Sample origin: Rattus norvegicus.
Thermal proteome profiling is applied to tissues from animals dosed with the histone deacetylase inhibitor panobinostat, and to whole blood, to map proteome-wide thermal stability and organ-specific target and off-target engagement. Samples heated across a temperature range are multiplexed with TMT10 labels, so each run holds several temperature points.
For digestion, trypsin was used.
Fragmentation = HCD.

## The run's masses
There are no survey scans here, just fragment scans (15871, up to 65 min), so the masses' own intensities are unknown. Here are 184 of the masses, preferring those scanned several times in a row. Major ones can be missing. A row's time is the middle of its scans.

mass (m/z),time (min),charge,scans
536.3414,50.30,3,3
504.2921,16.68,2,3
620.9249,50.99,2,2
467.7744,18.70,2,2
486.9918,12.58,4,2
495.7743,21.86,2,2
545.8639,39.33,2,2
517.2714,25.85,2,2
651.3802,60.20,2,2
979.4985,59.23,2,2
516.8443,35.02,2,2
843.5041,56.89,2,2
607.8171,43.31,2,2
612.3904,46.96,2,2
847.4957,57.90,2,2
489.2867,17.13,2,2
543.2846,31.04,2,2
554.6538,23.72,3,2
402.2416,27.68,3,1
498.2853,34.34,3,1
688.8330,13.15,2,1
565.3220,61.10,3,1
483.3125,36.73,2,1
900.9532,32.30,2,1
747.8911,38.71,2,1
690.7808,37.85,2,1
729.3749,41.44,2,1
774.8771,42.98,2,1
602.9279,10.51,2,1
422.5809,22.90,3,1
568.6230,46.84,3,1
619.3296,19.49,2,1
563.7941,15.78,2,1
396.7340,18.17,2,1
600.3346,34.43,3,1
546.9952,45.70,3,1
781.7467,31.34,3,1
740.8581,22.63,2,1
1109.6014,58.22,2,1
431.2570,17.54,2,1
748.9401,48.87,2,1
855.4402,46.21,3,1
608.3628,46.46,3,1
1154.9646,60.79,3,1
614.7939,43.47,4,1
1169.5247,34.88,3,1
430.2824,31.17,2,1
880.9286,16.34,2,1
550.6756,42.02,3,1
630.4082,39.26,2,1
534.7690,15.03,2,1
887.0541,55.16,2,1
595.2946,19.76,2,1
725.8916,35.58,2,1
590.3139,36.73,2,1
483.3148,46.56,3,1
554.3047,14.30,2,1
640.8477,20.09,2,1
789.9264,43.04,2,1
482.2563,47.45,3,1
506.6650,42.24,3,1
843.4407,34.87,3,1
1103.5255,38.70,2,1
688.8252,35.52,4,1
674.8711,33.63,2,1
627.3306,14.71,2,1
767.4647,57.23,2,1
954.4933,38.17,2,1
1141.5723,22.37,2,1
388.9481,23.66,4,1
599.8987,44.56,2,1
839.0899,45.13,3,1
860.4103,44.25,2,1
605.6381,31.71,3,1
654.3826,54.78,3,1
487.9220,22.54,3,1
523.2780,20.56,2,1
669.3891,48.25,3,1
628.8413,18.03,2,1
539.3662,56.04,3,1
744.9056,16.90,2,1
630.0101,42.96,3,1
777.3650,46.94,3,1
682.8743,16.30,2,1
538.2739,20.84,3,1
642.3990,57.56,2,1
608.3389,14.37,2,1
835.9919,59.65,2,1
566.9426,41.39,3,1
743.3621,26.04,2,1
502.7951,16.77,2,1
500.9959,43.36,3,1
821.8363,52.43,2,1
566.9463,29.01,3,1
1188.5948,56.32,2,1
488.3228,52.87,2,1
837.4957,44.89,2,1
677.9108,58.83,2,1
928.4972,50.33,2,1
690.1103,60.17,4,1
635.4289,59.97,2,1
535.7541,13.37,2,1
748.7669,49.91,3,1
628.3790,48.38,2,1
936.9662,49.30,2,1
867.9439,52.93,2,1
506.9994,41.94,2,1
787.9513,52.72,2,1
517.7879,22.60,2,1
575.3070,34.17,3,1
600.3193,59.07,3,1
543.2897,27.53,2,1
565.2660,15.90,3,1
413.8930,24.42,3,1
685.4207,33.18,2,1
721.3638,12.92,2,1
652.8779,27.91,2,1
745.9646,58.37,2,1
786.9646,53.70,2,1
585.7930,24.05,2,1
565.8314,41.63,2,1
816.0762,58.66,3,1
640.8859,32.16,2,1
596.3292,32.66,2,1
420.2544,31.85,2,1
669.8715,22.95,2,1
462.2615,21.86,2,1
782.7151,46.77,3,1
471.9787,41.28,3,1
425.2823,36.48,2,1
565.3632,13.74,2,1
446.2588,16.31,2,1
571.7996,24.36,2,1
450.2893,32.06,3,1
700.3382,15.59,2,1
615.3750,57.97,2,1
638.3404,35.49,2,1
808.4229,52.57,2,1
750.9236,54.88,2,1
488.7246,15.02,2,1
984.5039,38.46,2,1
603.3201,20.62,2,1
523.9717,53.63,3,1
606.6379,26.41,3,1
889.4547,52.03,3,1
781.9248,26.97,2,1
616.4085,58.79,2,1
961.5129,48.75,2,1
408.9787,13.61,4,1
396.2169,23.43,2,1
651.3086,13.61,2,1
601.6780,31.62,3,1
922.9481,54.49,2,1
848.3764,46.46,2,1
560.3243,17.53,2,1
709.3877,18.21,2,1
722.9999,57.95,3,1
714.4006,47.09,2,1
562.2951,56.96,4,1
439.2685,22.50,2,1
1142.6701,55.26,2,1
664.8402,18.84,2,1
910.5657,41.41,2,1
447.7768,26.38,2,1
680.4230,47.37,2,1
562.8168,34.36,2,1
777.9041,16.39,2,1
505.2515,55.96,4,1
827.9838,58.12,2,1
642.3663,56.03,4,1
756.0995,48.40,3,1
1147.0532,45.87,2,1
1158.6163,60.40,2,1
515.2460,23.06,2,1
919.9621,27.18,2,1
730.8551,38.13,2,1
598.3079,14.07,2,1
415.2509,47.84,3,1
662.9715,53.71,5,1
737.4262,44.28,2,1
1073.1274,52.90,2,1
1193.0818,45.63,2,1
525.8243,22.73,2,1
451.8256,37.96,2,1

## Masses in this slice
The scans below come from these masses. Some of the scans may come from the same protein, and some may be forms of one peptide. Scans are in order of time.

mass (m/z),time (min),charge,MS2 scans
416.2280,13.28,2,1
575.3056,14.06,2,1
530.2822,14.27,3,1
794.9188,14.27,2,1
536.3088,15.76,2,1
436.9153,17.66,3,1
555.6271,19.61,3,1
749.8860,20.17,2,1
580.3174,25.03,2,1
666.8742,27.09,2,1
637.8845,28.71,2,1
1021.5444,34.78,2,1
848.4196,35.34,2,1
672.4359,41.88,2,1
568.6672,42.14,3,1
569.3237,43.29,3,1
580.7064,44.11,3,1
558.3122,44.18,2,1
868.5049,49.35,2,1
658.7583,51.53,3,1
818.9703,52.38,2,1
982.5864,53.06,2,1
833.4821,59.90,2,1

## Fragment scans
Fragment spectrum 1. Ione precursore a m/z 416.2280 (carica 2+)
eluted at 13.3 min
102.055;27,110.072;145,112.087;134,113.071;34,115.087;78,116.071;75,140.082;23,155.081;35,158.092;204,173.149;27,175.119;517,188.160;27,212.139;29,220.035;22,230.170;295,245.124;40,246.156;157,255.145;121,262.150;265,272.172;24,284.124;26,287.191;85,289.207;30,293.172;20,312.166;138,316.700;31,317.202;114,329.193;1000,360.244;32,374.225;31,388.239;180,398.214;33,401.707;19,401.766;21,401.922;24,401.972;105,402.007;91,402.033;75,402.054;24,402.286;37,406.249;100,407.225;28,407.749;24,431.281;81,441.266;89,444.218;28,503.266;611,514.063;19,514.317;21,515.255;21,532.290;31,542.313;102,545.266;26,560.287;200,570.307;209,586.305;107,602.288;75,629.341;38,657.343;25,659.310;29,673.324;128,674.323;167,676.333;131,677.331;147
Candidate: none found

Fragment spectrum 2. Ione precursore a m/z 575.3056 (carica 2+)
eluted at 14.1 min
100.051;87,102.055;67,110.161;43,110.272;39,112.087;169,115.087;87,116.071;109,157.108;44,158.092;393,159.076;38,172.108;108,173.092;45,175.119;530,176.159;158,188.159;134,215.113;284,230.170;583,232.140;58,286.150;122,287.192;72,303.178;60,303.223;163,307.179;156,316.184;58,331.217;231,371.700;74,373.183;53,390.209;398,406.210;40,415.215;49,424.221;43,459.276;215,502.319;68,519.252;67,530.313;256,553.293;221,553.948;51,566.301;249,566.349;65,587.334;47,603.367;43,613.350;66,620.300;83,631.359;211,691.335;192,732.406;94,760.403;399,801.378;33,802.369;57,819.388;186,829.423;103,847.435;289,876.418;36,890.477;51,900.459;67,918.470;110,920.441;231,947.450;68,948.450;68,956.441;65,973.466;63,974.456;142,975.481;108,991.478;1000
Candidate: [+229.1629]-TQATESAGR, 99%
Explained peaks:
* 230.17 = whole tag
* 175.12 = y(1)+
* 760.40 = b(5)+
* 390.21 = y(4)+
* 158.09 = y(1)-NH3+
* 847.44 = b(6)+
* 215.11 = y(2)-NH3+
* 530.31 = b(3)+
* 566.30 = p-H2O++
* 331.22 = b(1)+
* 459.28 = b(2)+
* 631.36 = b(4)+
* 691.34 = y(7)+
* 819.39 = y(8)+
* 112.09 = immonium R-NH3
* 303.22 = a(1)+
* 286.15 = y(3)-NH3+
* 918.47 = b(7)+
* 829.42 = b(6)-H2O+
* 732.41 = a(5)+
* 620.30 = y(6)+
* 502.32 = a(3)+
* 519.25 = y(5)+
* 900.46 = b(7)-H2O+
* 102.06 = immonium E
* 613.35 = b(4)-H2O+
* 303.18 = y(3)+
* 232.14 = y(2)+
* 802.37 = y(8)-NH3+
* 373.18 = y(4)-NH3+
* 890.48 = a(7)+
* 173.09 = int(AT)
* 157.11 = y(1)-H2O+
* 603.37 = a(4)+
* 159.08 = int(SA)
* 801.38 = y(8)-H2O+

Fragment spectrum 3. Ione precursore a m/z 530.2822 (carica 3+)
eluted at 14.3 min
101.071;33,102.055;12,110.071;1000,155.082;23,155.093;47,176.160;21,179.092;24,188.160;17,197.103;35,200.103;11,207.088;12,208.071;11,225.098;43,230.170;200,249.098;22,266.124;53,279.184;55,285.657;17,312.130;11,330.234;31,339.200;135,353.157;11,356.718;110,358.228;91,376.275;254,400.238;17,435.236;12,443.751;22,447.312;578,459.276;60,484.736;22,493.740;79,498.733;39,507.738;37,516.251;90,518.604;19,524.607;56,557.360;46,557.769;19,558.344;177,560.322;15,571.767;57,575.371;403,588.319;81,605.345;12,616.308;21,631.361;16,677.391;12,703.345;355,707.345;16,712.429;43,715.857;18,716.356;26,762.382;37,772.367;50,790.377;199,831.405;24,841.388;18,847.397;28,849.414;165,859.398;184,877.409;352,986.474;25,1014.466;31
Candidate: [+229.1629]-QTEDSSHQAK[+229.1629], 99%
Explained peaks:
* 110.07 = immonium H
* 447.31 = y(2)+
* 575.37 = y(3)+
* 703.35 = b(4)+
* 877.41 = b(6)+
* 376.28 = y(1)+
* 230.17 = whole tag
* 790.38 = b(5)+
* 859.40 = b(6)-H2O+
* 558.34 = y(3)-NH3+
* 849.41 = a(6)+
* 356.72 = y(4)++
* 358.23 = b(1)+
* 588.32 = b(3)+
* 459.28 = b(2)+
* 571.77 = b(8)++
* 524.61 = p-NH3+++
* 266.12 = int(HQ)
* 772.37 = b(5)-H2O+
* 557.36 = y(3)-H2O+
* 712.43 = y(4)+
* 225.10 = int(SH)
* 498.73 = b(7)-H2O++
* 507.74 = b(7)++
* 762.38 = a(5)+
* 197.10 = int(SH-CO)
* 101.07 = immonium Q
* 330.23 = a(1)+
* 1014.47 = b(7)+
* 986.47 = a(7)+
* 443.75 = y(6)++
* 616.31 = y(9)++
* 400.24 = y(5)++
* 560.32 = a(3)+
* 207.09 = int(SH-H2O)
* 435.24 = y(6)-NH3++
* 102.06 = immonium E
* 353.16 = int(SHQ)
* 312.13 = int(SSH)
* 200.10 = int(QA)

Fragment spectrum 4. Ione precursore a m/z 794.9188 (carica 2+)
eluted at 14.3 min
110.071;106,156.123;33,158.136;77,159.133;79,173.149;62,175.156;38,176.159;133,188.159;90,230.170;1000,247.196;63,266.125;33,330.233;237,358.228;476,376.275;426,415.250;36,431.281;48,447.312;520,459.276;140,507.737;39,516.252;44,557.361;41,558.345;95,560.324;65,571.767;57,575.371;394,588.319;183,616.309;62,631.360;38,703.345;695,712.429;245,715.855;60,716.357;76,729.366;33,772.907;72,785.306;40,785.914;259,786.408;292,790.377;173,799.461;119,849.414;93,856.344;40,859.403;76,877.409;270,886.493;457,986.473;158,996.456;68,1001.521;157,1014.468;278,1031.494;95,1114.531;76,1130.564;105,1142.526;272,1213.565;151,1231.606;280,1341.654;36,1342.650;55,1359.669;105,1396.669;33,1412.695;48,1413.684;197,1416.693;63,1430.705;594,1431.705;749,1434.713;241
The same neutral mass as scan 3, at another charge and at about the same time. Shared peaks include scan 3's b(7)+, b(7)++, b(8)++, y(1)+, y(2)+, y(3)+, y(4)+ and y(9)++.
Candidate: [+229.1629]-QTEDSSHQAK[+229.1629], 99%
Explained peaks:
* 230.17 = whole tag
* 703.35 = b(4)+
* 447.31 = y(2)+
* 358.23 = b(1)+
* 886.49 = y(6)+
* 376.28 = y(1)+
* 575.37 = y(3)+
* 786.41 = p-NH3++
* 1231.61 = y(9)+
* 1014.47 = b(7)+
* 1142.53 = b(8)+
* 877.41 = b(6)+
* 785.91 = p-H2O++
* 712.43 = y(4)+
* 330.23 = a(1)+
* 588.32 = b(3)+
* 790.38 = b(5)+
* 986.47 = a(7)+
* 1001.52 = y(7)+
* 1213.57 = b(9)+
* 459.28 = b(2)+
* 799.46 = y(5)+
* 110.07 = immonium H
* 1130.56 = y(8)+
* 558.35 = y(3)-NH3+
* 849.41 = a(6)+
* 859.40 = b(6)-H2O+
* 1114.53 = a(8)+
* 996.46 = b(7)-H2O+
* 560.32 = a(3)+
* 616.31 = y(9)++
* 571.77 = b(8)++
* 431.28 = a(2)+
* 557.36 = y(3)-H2O+
* 507.74 = b(7)++
* 266.13 = int(HQ)

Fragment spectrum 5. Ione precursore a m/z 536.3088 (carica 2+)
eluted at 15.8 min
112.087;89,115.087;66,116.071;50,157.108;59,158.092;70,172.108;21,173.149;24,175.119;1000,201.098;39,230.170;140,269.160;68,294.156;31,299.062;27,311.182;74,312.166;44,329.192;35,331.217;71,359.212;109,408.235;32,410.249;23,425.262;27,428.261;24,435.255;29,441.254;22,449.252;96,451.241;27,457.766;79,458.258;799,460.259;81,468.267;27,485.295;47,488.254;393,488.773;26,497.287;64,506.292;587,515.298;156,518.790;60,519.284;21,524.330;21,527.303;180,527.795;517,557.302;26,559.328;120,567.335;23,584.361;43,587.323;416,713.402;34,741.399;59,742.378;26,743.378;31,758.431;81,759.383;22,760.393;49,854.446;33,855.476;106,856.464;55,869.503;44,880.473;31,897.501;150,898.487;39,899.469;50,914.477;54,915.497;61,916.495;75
Candidate: [+229.1629]-EEVPGRR, 95%
Explained peaks:
* 175.12 = y(1)+
* 527.80 = p-NH3++
* 587.32 = b(3)+
* 488.25 = b(2)+
* 527.30 = p-H2O++
* 897.50 = b(6)+
* 230.17 = whole tag
* 559.33 = a(3)+
* 359.21 = b(1)+
* 449.25 = b(6)++
* 112.09 = immonium R-NH3
* 460.26 = a(2)+
* 311.18 = int(PGR)
* 331.22 = y(2)+
* 158.09 = y(1)-NH3+
* 157.11 = y(1)-H2O+
* 741.40 = b(5)+
* 485.30 = y(4)+
* 869.50 = a(6)+
* 584.36 = y(5)+
* 713.40 = y(6)+
* 880.47 = b(6)-NH3+
* 468.27 = y(4)-NH3+
* 410.25 = int(VPGR)
* 567.34 = y(5)-NH3+

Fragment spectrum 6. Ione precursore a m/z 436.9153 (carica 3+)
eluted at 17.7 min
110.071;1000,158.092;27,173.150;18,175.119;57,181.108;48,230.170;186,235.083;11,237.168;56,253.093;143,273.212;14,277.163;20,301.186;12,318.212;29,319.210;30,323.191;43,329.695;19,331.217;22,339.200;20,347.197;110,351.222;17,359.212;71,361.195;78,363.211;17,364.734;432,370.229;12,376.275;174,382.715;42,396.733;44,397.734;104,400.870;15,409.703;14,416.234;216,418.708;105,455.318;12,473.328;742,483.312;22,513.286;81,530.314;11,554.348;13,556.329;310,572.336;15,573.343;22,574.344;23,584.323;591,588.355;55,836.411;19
Candidate: [+229.1629]-EGPAHDPK[+229.1629], 99%
Explained peaks:
* 110.07 = immonium H
* 473.33 = y(2)+
* 584.32 = b(4)+
* 556.33 = a(4)+
* 416.23 = b(2)+
* 230.17 = whole tag
* 376.28 = y(1)+
* 253.09 = int(HD)
* 418.71 = b(6)++
* 513.29 = b(3)+
* 361.20 = b(5)++
* 359.21 = b(1)+
* 237.17 = y(2)++
* 588.36 = y(3)+
* 331.22 = a(1)+
* 836.41 = b(6)+
* 363.21 = y(4)++
* 409.70 = b(6)-H2O++
* 455.32 = y(2)-H2O+

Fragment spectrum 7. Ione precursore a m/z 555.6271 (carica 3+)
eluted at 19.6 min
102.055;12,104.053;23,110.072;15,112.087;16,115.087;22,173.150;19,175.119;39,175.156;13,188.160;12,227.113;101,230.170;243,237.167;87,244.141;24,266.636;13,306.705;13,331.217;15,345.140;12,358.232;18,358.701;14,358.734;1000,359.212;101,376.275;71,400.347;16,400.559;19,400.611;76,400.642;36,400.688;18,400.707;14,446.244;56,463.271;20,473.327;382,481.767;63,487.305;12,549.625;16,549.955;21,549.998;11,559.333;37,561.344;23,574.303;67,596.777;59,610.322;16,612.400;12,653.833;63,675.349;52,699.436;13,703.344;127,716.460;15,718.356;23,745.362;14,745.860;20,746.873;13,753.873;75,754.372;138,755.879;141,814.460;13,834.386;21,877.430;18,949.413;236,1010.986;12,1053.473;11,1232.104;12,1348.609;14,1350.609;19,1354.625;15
Candidate: [+229.1629]-ESQEMDSRPK[+229.1629], 99%
Explained peaks:
* 358.73 = y(4)++
* 473.33 = y(2)+
* 230.17 = whole tag
* 949.41 = b(6)+
* 703.34 = b(4)+
* 359.21 = b(1)+
* 237.17 = y(2)++
* 376.28 = y(1)+
* 574.30 = b(3)+
* 653.83 = y(9)++
* 481.77 = y(6)++
* 596.78 = b(8)++
* 446.24 = b(2)+
* 675.35 = a(4)+
* 244.14 = int(SR)
* 104.05 = immonium M
* 549.96 = p-NH3+++
* 834.39 = b(5)+
* 112.09 = immonium R-NH3
* 549.63 = p-H2O+++
* 610.32 = y(8)++
* 331.22 = a(1)+
* 716.46 = y(4)+
* 306.71 = y(3)-NH3++
* 814.46 = y(5)-NH3+
* 699.44 = y(4)-NH3+
* 102.06 = immonium E
* 612.40 = y(3)-NH3+
* 345.14 = int(SQE)

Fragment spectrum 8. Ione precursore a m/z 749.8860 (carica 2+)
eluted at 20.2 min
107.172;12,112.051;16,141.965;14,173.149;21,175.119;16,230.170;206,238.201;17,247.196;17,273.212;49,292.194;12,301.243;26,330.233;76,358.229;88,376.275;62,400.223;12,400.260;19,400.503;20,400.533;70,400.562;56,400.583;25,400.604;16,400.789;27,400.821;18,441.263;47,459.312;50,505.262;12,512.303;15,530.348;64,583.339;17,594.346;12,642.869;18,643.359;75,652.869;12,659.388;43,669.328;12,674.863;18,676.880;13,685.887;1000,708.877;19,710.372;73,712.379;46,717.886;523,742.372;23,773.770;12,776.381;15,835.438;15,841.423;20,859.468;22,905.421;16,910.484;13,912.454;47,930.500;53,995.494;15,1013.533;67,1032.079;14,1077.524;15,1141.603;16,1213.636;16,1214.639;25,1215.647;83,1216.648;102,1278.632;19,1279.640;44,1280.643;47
Candidate: [+229.1629]-QM[+15.9949]AAEEAM[+15.9949]K[+229.1629], 90%
Explained peaks:
* 717.89 = p-CH4SO++
* 230.17 = whole tag
* 358.23 = b(1)+
* 330.23 = a(1)+
* 530.35 = y(3)-CH4SO+
* 376.28 = y(1)+
* 930.50 = y(7)-CH4SO+
* 459.31 = y(2)-CH4SO+
* 441.26 = b(2)-CH4SO+
* 912.45 = b(7)-CH4SO+
* 712.38 = b(5)-CH4SO+
* 659.39 = y(4)-CH4SO+
* 859.47 = y(6)-CH4SO+
* 841.42 = b(6)-CH4SO+
* 583.34 = b(4)-CH4SO+
* 905.42 = b(6)+
* 512.30 = b(3)-CH4SO+
* 776.38 = b(5)+
* 505.26 = b(2)+
* 594.35 = y(3)+

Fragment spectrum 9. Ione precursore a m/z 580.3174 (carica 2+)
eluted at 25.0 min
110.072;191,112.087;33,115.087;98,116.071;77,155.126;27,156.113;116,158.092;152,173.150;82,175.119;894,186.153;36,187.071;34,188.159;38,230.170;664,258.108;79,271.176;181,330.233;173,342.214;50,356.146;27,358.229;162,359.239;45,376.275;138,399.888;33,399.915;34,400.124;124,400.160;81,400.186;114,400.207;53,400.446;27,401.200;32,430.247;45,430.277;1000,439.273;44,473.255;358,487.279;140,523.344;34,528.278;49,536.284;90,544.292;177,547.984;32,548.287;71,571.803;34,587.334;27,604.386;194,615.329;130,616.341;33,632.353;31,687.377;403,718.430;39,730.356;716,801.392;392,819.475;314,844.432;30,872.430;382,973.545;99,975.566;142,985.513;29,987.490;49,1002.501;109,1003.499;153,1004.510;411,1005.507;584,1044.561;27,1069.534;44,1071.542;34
Candidate: [+229.1629]-QDAADAALR, 99%
Explained peaks:
* 430.28 = y(4)+
* 175.12 = y(1)+
* 730.36 = b(5)+
* 230.17 = whole tag
* 687.38 = y(7)+
* 801.39 = b(6)+
* 872.43 = b(7)+
* 473.26 = b(2)+
* 271.18 = y(2)-NH3+
* 544.29 = b(3)+
* 330.23 = a(1)+
* 358.23 = b(1)+
* 158.09 = y(1)-NH3+
* 615.33 = b(4)+
* 258.11 = int(DAA)
* 342.21 = y(3)-NH3+
* 528.28 = y(5)-NH3+
* 359.24 = y(3)+
* 571.80 = p-NH3++
* 187.07 = int(DA)
* 616.34 = y(6)+
* 112.09 = immonium R-NH3
* 844.43 = a(7)+
* 985.51 = b(8)+
* 587.33 = a(4)+

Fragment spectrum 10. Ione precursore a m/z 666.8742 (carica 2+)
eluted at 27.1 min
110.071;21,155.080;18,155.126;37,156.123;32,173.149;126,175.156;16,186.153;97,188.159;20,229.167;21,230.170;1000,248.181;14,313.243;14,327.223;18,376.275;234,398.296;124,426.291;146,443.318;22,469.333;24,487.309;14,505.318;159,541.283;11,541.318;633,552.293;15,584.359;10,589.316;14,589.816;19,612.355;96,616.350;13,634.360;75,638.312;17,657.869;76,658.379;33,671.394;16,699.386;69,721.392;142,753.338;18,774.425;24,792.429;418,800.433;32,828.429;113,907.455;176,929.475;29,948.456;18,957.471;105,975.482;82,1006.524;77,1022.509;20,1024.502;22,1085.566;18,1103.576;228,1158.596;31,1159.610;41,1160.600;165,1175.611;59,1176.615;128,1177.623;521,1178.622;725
Candidate: [+229.1629]-PVDASEEK[+229.1629], 99%
Explained peaks:
* 230.17 = whole tag
* 541.32 = b(3)+
* 792.43 = y(5)+
* 376.28 = y(1)+
* 907.46 = y(6)+
* 505.32 = y(2)+
* 426.29 = b(2)+
* 721.39 = y(4)+
* 398.30 = a(2)+
* 828.43 = b(6)+
* 957.47 = b(7)+
* 612.36 = b(4)+
* 1006.52 = y(7)+
* 657.87 = p-H2O++
* 634.36 = y(3)+
* 699.39 = b(5)+
* 800.43 = a(6)+
* 929.48 = a(7)+
* 774.43 = y(5)-H2O+
* 327.22 = b(1)+
* 671.39 = a(5)+
* 487.31 = y(2)-H2O+
* 616.35 = y(3)-H2O+
* 584.36 = a(4)+

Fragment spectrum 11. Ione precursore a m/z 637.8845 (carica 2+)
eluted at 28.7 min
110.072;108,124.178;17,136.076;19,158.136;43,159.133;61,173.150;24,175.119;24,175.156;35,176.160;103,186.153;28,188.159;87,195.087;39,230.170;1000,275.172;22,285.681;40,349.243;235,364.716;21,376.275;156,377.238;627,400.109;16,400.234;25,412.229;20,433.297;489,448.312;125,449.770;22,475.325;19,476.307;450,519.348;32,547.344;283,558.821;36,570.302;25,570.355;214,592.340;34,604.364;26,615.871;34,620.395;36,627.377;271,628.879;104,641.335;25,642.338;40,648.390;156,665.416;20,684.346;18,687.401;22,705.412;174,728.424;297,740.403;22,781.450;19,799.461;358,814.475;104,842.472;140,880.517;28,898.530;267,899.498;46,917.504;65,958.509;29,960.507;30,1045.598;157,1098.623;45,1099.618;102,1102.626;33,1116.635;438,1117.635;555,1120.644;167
Candidate: [+229.1629]-FVATGHGK[+229.1629], 99%
Explained peaks:
* 230.17 = whole tag
* 377.24 = b(1)+
* 433.30 = y(2)+
* 476.31 = b(2)+
* 799.46 = y(6)+
* 728.42 = y(5)+
* 547.34 = b(3)+
* 627.38 = y(4)+
* 898.53 = y(7)+
* 349.24 = a(1)+
* 570.36 = y(3)+
* 705.41 = b(5)+
* 648.39 = b(4)+
* 376.28 = y(1)+
* 842.47 = b(6)+
* 448.31 = a(2)+
* 110.07 = immonium H
* 628.88 = p-H2O++
* 814.48 = a(6)+
* 899.50 = b(7)+
* 195.09 = int(GH)
* 620.40 = a(4)+
* 519.35 = a(3)+
* 880.52 = y(7)-H2O+
* 400.23 = y(6)++
* 687.40 = b(5)-H2O+
* 449.77 = y(7)++
* 364.72 = y(5)++
* 781.45 = y(6)-H2O+

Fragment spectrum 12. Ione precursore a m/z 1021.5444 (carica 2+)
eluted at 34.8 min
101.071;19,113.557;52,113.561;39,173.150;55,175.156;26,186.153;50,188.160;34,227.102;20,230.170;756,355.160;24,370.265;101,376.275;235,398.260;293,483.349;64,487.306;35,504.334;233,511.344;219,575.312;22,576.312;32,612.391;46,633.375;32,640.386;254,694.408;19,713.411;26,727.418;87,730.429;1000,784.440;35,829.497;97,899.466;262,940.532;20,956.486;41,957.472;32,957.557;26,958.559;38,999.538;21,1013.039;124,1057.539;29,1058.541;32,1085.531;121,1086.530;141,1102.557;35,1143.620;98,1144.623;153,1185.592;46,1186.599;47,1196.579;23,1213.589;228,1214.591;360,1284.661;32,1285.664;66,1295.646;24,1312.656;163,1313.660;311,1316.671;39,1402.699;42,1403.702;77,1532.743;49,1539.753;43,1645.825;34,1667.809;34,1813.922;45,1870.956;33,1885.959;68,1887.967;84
Candidate: [+229.1629]-PALESGDGEQVPEQK[+229.1629], 99%
Explained peaks:
* 730.43 = y(4)+
* 230.17 = whole tag
* 398.26 = b(2)+
* 899.47 = b(7)+
* 640.39 = b(4)+
* 376.28 = y(1)+
* 504.33 = y(2)+
* 1213.59 = b(10)+
* 511.34 = b(3)+
* 1312.66 = b(11)+
* 1086.53 = b(9)+ isotope
* 1013.04 = p-NH3++
* 1085.53 = b(9)+
* 370.27 = a(2)+
* 1143.62 = y(8)+
* 829.50 = y(5)+
* 727.42 = b(5)+
* 483.35 = a(3)+
* 1186.60 = a(10)+ isotope
* 612.39 = a(4)+
* 1185.59 = a(10)+
* 1402.70 = y(11)+
* 956.49 = b(8)+
* 784.44 = b(6)+
* 487.31 = y(2)-NH3+
* 1284.66 = a(11)+
* 633.38 = y(3)+
* 1058.54 = a(9)+ isotope
* 1057.54 = a(9)+
* 957.56 = y(6)+
* 355.16 = int(PEQ)
* 940.53 = y(6)-NH3+
* 227.10 = int(PE)
* 101.07 = immonium Q

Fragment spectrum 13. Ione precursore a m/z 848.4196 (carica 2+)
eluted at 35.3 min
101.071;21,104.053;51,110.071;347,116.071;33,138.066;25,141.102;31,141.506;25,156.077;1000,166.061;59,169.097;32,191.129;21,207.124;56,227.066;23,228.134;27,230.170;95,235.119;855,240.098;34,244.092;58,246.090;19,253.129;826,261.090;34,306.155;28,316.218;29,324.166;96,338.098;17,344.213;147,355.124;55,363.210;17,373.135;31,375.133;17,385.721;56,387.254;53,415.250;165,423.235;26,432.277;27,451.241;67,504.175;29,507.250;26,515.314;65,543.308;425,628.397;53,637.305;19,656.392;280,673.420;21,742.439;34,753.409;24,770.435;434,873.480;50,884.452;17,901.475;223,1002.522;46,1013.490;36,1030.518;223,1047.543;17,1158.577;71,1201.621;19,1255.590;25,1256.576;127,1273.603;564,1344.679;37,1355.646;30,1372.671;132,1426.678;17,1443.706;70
Candidate: [+229.1629]-NAQLNMEQDVAPH, 99%
Explained peaks:
* 156.08 = y(1)+
* 235.12 = y(2)-H2O+
* 253.13 = y(2)+
* 1273.60 = b(9)+
* 770.44 = b(5)+
* 543.31 = b(3)+
* 110.07 = immonium H
* 656.39 = b(4)+
* 901.48 = b(6)+
* 1030.52 = b(7)+
* 415.25 = b(2)+
* 344.21 = b(1)+
* 1372.67 = b(10)+
* 1256.58 = b(9)-NH3+
* 324.17 = y(3)+
* 230.17 = whole tag
* 1158.58 = b(8)+
* 1443.71 = b(11)+
* 515.31 = a(3)+
* 244.09 = int(QD)
* 355.12 = int(EQD-H2O)
* 387.25 = a(2)+
* 628.40 = a(4)+
* 104.05 = immonium M
* 873.48 = a(6)+
* 1002.52 = a(7)+
* 1344.68 = a(10)+
* 1013.49 = b(7)-NH3+
* 261.09 = int(ME)
* 742.44 = a(5)+
* 169.10 = int(AP)
* 373.14 = int(EQD)
* 141.10 = int(AP-CO)
* 1355.65 = b(10)-NH3+
* 504.18 = int(MEQD)
* 316.22 = a(1)+
* 306.16 = y(3)-H2O+
* 228.13 = int(LN)
* 423.24 = y(4)+
* 1255.59 = b(9)-H2O+
* 138.07 = y(1)-H2O+
* 753.41 = b(5)-NH3+
* 101.07 = immonium Q
* 246.09 = int(NM)
* 375.13 = int(NME)
* 1426.68 = b(11)-NH3+
* 884.45 = b(6)-NH3+

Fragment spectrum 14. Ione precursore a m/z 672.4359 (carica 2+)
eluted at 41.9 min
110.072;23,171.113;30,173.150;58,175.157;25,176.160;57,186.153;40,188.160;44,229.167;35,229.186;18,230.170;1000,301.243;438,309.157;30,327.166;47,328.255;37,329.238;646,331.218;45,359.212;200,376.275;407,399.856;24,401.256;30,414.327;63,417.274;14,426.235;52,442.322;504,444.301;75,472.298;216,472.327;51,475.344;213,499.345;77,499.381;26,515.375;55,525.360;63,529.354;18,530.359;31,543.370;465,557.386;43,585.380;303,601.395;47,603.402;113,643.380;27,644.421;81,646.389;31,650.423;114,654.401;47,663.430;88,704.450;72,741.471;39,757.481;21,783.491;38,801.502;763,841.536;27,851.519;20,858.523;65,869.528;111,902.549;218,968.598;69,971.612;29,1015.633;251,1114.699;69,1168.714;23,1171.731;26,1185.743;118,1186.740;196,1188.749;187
Candidate: [+229.1629]-VLGLELNK[+229.1629], 90%
Explained peaks:
* 230.17 = whole tag
* 329.24 = b(1)+
* 442.32 = b(2)+
* 301.24 = a(1)+
* 376.28 = y(1)+
* 1015.63 = y(7)+
* 902.55 = y(6)+
* 603.40 = y(3)+
* 663.43 = p-H2O++
* 499.35 = b(3)+
* 968.60 = b(7)+
* 414.33 = a(2)+
* 741.47 = b(5)+

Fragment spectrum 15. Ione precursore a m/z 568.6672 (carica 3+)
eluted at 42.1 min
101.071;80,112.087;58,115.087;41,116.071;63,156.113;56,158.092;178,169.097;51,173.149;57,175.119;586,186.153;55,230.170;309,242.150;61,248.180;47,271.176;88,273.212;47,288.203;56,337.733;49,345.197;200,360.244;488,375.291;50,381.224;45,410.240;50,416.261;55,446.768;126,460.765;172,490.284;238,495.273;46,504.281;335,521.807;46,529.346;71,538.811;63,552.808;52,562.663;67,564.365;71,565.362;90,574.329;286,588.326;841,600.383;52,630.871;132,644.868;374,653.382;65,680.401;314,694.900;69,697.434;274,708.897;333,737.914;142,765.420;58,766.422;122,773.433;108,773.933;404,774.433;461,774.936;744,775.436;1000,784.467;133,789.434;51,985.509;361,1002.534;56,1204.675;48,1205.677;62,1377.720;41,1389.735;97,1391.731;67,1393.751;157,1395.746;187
Candidate: [+229.1629]-DK[+229.1629]W[+31.9898]SPALQIR, 90%
Explained peaks:
* 588.33 = b(6)++
* 175.12 = y(1)+
* 644.87 = b(7)++
* 985.51 = y(8)-NH3+
* 504.28 = b(4)++
* 708.90 = b(8)++
* 680.40 = y(9)++
* 230.17 = whole tag
* 697.43 = y(6)+
* 345.20 = b(1)+
* 158.09 = y(1)-NH3+
* 460.77 = b(3)++
* 784.47 = y(7)+
* 271.18 = y(2)-NH3+
* 101.07 = immonium Q
* 529.35 = y(4)+
* 562.66 = p-H2O+++
* 242.15 = int(LQ)
* 112.09 = immonium R-NH3
* 1002.53 = y(8)+
* 288.20 = y(2)+
* 416.26 = y(3)+
* 552.81 = b(5)++
* 600.38 = y(5)+
* 169.10 = int(PA)
* 410.24 = int(PALQ)
* 495.27 = b(4)-H2O++

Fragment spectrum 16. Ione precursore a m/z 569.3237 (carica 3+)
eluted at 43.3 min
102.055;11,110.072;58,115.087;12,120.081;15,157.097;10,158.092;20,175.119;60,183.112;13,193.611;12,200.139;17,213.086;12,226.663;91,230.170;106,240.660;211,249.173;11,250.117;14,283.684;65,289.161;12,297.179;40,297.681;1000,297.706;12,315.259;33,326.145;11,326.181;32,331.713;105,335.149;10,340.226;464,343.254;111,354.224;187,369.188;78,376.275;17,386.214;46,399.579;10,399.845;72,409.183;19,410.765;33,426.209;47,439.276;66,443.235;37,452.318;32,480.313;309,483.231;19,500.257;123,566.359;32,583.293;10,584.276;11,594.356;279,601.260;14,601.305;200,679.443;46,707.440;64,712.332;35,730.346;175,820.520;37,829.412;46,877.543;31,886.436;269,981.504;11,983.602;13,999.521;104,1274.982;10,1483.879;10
Candidate: [+229.1629]-LHNILGVETGGPGGR, 99%
Explained peaks:
* 297.68 = b(3)++
* 480.31 = b(2)+
* 594.36 = b(3)+
* 886.44 = y(10)+
* 240.66 = b(2)++
* 601.31 = y(7)+
* 354.22 = b(4)++
* 730.35 = y(8)+
* 500.26 = y(6)+
* 343.25 = b(1)+
* 230.17 = whole tag
* 999.52 = y(11)+
* 369.19 = y(4)-NH3+
* 439.28 = b(6)++
* 707.44 = b(4)+
* 175.12 = y(1)+
* 110.07 = immonium H
* 426.21 = y(5)-NH3+
* 829.41 = y(9)+
* 386.21 = y(4)+
* 679.44 = a(4)+
* 443.24 = y(5)+
* 820.52 = b(5)+
* 712.33 = y(8)-H2O+
* 315.26 = a(1)+
* 410.77 = b(5)++
* 452.32 = a(2)+
* 566.36 = a(3)+
* 877.54 = b(6)+
* 158.09 = y(1)-NH3+
* 483.23 = y(6)-NH3+
* 193.61 = y(4)++
* 289.16 = y(3)+
* 981.50 = y(11)-H2O+
* 584.28 = y(7)-NH3+
* 102.06 = immonium E
* 157.10 = int(GV)
* 583.29 = y(7)-H2O+

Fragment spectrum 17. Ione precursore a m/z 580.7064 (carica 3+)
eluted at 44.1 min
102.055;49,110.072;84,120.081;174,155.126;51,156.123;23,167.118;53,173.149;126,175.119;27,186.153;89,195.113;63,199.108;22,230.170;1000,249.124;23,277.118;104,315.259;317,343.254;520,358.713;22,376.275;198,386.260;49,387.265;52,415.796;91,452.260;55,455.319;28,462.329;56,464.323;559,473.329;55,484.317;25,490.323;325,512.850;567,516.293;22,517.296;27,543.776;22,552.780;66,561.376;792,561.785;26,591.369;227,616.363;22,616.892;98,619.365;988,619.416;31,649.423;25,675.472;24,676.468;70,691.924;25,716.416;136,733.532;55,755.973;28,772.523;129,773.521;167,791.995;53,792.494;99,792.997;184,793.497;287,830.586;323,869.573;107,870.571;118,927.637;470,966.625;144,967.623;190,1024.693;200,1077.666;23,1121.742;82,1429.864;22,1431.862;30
Candidate: [+229.1629]-IFEPPPPK[+229.1629]K[+229.1629], 99%
Explained peaks:
* 230.17 = whole tag
* 619.37 = b(3)+
* 561.38 = y(6)++
* 512.85 = y(5)++
* 464.32 = y(4)++
* 343.25 = b(1)+
* 927.64 = y(4)+
* 490.32 = b(2)+
* 830.59 = y(3)+
* 315.26 = a(1)+
* 591.37 = a(3)+
* 1024.69 = y(5)+
* 376.28 = y(1)+
* 120.08 = immonium F
* 716.42 = b(4)+
* 277.12 = int(FE)
* 616.89 = y(7)-H2O++
* 415.80 = y(3)++
* 1121.74 = y(6)+
* 195.11 = int(PP)
* 462.33 = a(2)+
* 733.53 = y(2)+
* 167.12 = int(PP-CO)
* 102.06 = immonium E
* 455.32 = int(PK[+229.1629])
* 649.42 = int(PPPK[+229.1629])
* 249.12 = int(FE-CO)

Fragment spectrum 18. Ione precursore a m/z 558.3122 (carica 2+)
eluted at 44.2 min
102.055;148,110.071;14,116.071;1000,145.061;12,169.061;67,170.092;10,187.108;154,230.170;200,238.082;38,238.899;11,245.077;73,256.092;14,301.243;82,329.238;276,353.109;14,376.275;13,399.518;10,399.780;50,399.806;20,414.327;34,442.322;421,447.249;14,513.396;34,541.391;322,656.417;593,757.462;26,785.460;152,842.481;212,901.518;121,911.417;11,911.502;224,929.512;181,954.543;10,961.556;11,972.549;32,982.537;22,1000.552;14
Candidate: [+229.1629]-VLVDEGSAP, 99%
Explained peaks:
* 116.07 = y(1)+
* 656.42 = b(4)+
* 442.32 = b(2)+
* 541.39 = b(3)+
* 329.24 = b(1)+
* 911.50 = b(7)-H2O+
* 842.48 = b(6)+
* 230.17 = whole tag
* 929.51 = b(7)+
* 187.11 = y(2)+
* 785.46 = b(5)+
* 102.06 = immonium E
* 901.52 = a(7)+
* 301.24 = a(1)+
* 245.08 = int(DE)
* 414.33 = a(2)+
* 513.40 = a(3)+
* 757.46 = a(5)+
* 982.54 = b(8)-H2O+
* 1000.55 = b(8)+
* 145.06 = int(GS)

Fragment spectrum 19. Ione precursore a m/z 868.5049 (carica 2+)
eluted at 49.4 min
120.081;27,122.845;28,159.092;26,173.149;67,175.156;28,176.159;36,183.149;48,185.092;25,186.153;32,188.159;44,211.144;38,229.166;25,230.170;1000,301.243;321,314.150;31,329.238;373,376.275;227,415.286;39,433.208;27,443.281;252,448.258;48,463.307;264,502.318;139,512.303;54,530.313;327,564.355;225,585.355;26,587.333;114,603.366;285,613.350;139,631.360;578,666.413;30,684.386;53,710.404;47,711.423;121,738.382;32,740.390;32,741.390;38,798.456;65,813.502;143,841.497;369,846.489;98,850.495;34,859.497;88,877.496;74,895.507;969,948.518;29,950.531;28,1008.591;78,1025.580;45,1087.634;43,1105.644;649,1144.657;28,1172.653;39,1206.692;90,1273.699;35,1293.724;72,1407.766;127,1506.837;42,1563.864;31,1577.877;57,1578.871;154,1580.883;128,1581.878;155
Candidate: [+229.1629]-VNSTPLPSFTSK[+229.1629], 99%
Explained peaks:
* 230.17 = whole tag
* 895.51 = y(6)+
* 1105.64 = y(8)+
* 631.36 = b(4)+
* 329.24 = b(1)+
* 841.50 = b(6)+
* 530.31 = b(3)+
* 301.24 = a(1)+
* 603.37 = a(4)+
* 463.31 = y(2)+
* 443.28 = b(2)+
* 376.28 = y(1)+
* 564.36 = y(3)+
* 813.50 = a(6)+
* 613.35 = b(4)-H2O+
* 502.32 = a(3)+
* 1407.77 = y(11)+
* 711.42 = y(4)+
* 1206.69 = y(9)+
* 859.50 = p-H2O++
* 1008.59 = y(7)+
* 877.50 = y(6)-H2O+
* 1293.72 = y(10)+
* 798.46 = y(5)+
* 512.30 = b(3)-H2O+
* 183.15 = int(PL-CO)
* 448.26 = y(6)++
* 710.40 = b(5)-H2O+
* 1025.58 = b(8)+
* 1087.63 = y(8)-H2O+
* 1172.65 = b(9)+
* 415.29 = a(2)+
* 211.14 = int(PL)
* 1273.70 = b(10)+
* 1144.66 = a(9)+
* 120.08 = immonium F
* 433.21 = int(PSFT)
* 185.09 = int(PS)

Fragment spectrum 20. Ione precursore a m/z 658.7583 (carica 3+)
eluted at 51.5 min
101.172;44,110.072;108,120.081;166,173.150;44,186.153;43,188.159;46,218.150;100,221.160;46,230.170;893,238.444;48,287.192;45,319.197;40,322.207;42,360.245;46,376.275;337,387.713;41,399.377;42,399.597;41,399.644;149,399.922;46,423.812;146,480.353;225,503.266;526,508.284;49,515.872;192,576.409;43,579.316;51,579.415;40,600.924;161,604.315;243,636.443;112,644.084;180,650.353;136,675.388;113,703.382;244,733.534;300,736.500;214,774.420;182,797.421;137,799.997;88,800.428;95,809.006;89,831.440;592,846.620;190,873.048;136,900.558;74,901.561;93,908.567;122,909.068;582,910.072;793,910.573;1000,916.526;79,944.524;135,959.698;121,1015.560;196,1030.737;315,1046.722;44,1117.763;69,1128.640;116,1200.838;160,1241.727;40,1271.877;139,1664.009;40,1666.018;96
Candidate: [+229.1629]-GTDTVAGIALIK[+229.1629]K[+229.1629], 99%
Explained peaks:
* 230.17 = whole tag
* 831.44 = b(7)+
* 503.27 = b(3)+
* 376.28 = y(1)+
* 1030.74 = y(5)+
* 733.53 = y(2)+
* 703.38 = b(5)+
* 604.32 = b(4)+
* 480.35 = y(4)++
* 736.50 = y(10)++
* 1015.56 = b(9)+
* 515.87 = y(5)++
* 846.62 = y(3)+
* 774.42 = b(6)+
* 600.92 = y(7)++
* 1200.84 = y(7)+
* 423.81 = y(3)++
* 1271.88 = y(8)+
* 944.52 = b(8)+
* 959.70 = y(4)+
* 1128.64 = b(10)+
* 675.39 = a(5)+
* 636.44 = y(8)++
* 800.00 = b(12)++
* 916.53 = a(8)+
* 360.25 = a(2)+
* 287.19 = b(1)+
* 1241.73 = b(11)+

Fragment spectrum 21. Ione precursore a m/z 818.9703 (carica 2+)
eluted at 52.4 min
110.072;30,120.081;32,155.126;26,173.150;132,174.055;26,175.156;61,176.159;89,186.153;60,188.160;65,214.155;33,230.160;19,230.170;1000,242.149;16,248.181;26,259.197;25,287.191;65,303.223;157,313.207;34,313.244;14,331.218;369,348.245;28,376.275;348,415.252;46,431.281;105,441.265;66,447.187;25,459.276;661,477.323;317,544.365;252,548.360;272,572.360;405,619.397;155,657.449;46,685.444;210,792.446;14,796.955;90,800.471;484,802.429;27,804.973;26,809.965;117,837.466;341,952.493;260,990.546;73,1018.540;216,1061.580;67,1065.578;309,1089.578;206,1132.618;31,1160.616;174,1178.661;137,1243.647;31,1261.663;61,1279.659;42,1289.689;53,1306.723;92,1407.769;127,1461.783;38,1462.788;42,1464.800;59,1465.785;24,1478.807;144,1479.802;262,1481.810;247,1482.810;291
Candidate: [+229.1629]-TQILDW[+31.9898]AATK[+229.1629], 90%
Explained peaks:
* 230.17 = whole tag
* 459.28 = b(2)+
* 800.47 = b(5)+
* 572.36 = b(3)+
* 331.22 = b(1)+
* 376.28 = y(1)+
* 837.47 = y(5)+
* 477.32 = y(2)+
* 1065.58 = y(7)+
* 548.36 = y(3)+
* 952.49 = y(6)+
* 544.37 = a(3)+
* 1018.54 = b(6)+
* 685.44 = b(4)+
* 1089.58 = b(7)+
* 1160.62 = b(8)+
* 303.22 = a(1)+
* 619.40 = y(4)+
* 1178.66 = y(8)+
* 809.97 = p-H2O++
* 431.28 = a(2)+
* 1306.72 = y(9)+
* 990.55 = a(6)+
* 1061.58 = a(7)+
* 441.27 = b(2)-H2O+
* 1261.66 = b(9)+
* 1289.69 = y(9)-NH3+
* 657.45 = a(4)+
* 214.16 = int(QI-CO)
* 1243.65 = b(9)-H2O+
* 1132.62 = a(8)+
* 447.19 = int(LDW[+31.9898])
* 242.15 = int(QI)

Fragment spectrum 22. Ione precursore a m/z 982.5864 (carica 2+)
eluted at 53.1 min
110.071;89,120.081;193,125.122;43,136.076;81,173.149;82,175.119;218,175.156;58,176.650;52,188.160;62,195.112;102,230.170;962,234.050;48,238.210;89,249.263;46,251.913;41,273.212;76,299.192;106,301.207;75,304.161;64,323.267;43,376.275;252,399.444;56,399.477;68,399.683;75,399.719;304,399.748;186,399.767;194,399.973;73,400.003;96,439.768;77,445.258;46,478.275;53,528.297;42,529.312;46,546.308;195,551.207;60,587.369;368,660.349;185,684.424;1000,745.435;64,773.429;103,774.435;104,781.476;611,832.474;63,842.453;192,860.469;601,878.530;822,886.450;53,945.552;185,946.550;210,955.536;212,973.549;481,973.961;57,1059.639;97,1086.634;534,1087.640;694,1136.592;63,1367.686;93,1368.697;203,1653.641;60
Candidate: [+229.1629]-ASGTGGLSLLPPPPGGK[+229.1629], 99%
Explained peaks:
* 684.42 = y(5)+
* 230.17 = whole tag
* 878.53 = y(7)+
* 1087.64 = b(10)+ isotope
* 781.48 = y(6)+
* 860.47 = b(8)+
* 1086.63 = b(10)+
* 973.55 = b(9)+
* 587.37 = y(4)+
* 376.28 = y(1)+
* 955.54 = b(9)-H2O+
* 946.55 = a(9)+ isotope
* 546.31 = b(4)+
* 842.45 = b(8)-H2O+
* 945.55 = a(9)+
* 660.35 = b(6)+
* 773.43 = b(7)+
* 195.11 = int(PP)
* 273.21 = a(1)+
* 301.21 = b(1)+
* 745.44 = a(7)+
* 832.47 = y(16)++
* 445.26 = b(3)+
* 528.30 = b(4)-H2O+

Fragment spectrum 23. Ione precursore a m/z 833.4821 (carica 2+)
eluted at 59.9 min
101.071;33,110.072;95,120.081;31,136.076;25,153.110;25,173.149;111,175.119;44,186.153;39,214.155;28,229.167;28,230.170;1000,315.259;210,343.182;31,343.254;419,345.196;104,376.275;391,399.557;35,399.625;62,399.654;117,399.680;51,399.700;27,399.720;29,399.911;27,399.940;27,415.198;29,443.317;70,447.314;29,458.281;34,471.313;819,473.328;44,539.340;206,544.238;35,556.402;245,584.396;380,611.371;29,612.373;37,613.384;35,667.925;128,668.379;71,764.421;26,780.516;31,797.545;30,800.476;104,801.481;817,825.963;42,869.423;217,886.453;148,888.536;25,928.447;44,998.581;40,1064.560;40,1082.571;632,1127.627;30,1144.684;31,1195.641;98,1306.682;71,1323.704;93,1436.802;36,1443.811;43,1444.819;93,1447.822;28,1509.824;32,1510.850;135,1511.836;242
Candidate: [+229.1629]-LQLPVW[+31.9898]EYK[+229.1629], 90%
Explained peaks:
* 230.17 = whole tag
* 471.31 = b(2)+
* 1082.57 = y(6)+
* 343.25 = b(1)+
* 376.28 = y(1)+
* 584.40 = b(3)+
* 556.40 = a(3)+
* 869.42 = y(4)-NH3+
* 315.26 = a(1)+
* 539.34 = y(2)+
* 886.45 = y(4)+
* 1323.70 = y(8)+
* 1306.68 = y(8)-NH3+
* 668.38 = y(3)+
* 443.32 = a(2)+
* 998.58 = b(6)+
* 1064.56 = y(6)-H2O+
* 544.24 = int(PVW[+31.9898]E)
* 101.07 = immonium Q
* 780.52 = b(5)+
* 1127.63 = b(7)+
* 415.20 = int(PVW[+31.9898])
* 136.08 = immonium Y

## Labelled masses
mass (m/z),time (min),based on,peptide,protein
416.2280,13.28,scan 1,no label,-
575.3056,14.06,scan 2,[+229.1629]-TQATESAGR,Lsp1
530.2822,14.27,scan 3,[+229.1629]-QTEDSSHQAK[+229.1629],Lsp1
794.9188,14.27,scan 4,[+229.1629]-QTEDSSHQAK[+229.1629],Lsp1
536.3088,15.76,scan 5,[+229.1629]-EEVPGRR,Atp6v1b2
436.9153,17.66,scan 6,[+229.1629]-EGPAHDPK[+229.1629],Adar
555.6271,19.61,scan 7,[+229.1629]-ESQEMDSRPK[+229.1629],Necap1
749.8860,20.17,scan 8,[+229.1629]-QM[+15.9949]AAEEAM[+15.9949]K[+229.1629],Adar
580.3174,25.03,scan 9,[+229.1629]-QDAADAALR,Adar
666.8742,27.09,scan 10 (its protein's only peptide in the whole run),[+229.1629]-PVDASEEK[+229.1629],Tars1 (rests on one peptide)
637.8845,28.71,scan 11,[+229.1629]-FVATGHGK[+229.1629],Lsp1
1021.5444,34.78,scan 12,[+229.1629]-PALESGDGEQVPEQK[+229.1629],Usp5
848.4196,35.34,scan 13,[+229.1629]-NAQLNMEQDVAPH,Nampt
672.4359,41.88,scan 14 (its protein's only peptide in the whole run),[+229.1629]-VLGLELNK[+229.1629],Ercc8 (rests on one peptide)
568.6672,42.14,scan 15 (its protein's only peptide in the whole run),[+229.1629]-DK[+229.1629]W[+31.9898]SPALQIR,Ube2n (rests on one peptide)
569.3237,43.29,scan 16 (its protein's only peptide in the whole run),[+229.1629]-LHNILGVETGGPGGR,Dyrk1a (rests on one peptide)
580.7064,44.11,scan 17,[+229.1629]-IFEPPPPK[+229.1629]K[+229.1629],Dhx15
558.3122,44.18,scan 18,[+229.1629]-VLVDEGSAP,Lsp1
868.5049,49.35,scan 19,[+229.1629]-VNSTPLPSFTSK[+229.1629],Eng
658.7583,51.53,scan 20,[+229.1629]-GTDTVAGIALIK[+229.1629]K[+229.1629],Nampt
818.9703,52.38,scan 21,[+229.1629]-TQILDW[+31.9898]AATK[+229.1629],Eng
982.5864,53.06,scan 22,[+229.1629]-ASGTGGLSLLPPPPGGK[+229.1629],Necap1
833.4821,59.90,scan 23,[+229.1629]-LQLPVW[+31.9898]EYK[+229.1629],Dhx15

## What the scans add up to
- Scans 2, 3, 4, 11 and 18: 4 peptides of Lymphocyte-specific protein 1 (Lsp1, A0A8I5ZYW3). These scans cover residues 249-258, 354-362, 439-446 and 450-458 of its 458 residues.
- Scans 6, 8 and 9: 3 peptides of Double-stranded RNA-specific adenosine deaminase (Adar, P55266). These scans cover residues 588-595, 620-628 and 728-736 of its 1175 residues.
- Scans 7 and 22: 2 peptides of Adaptin ear-binding coat-associated protein 1 (Necap1, P69682). These scans cover residues 139-148 and 178-194 of its 277 residues.
- Scans 13 and 20: 2 peptides of Nicotinamide phosphoribosyltransferase (Nampt, Q80Z29). These scans cover residues 217-229 and 479-491 of its 491 residues.
- Scans 17 and 23: 2 peptides of RNA helicase (Dhx15, D3ZD97). These scans cover residues 136-144 and 401-409 of its 796 residues.
- Scans 19 and 21: 2 peptides of Endoglin (Eng, A0ABK0LGP3). These scans cover residues 280-301 of its 798 residues.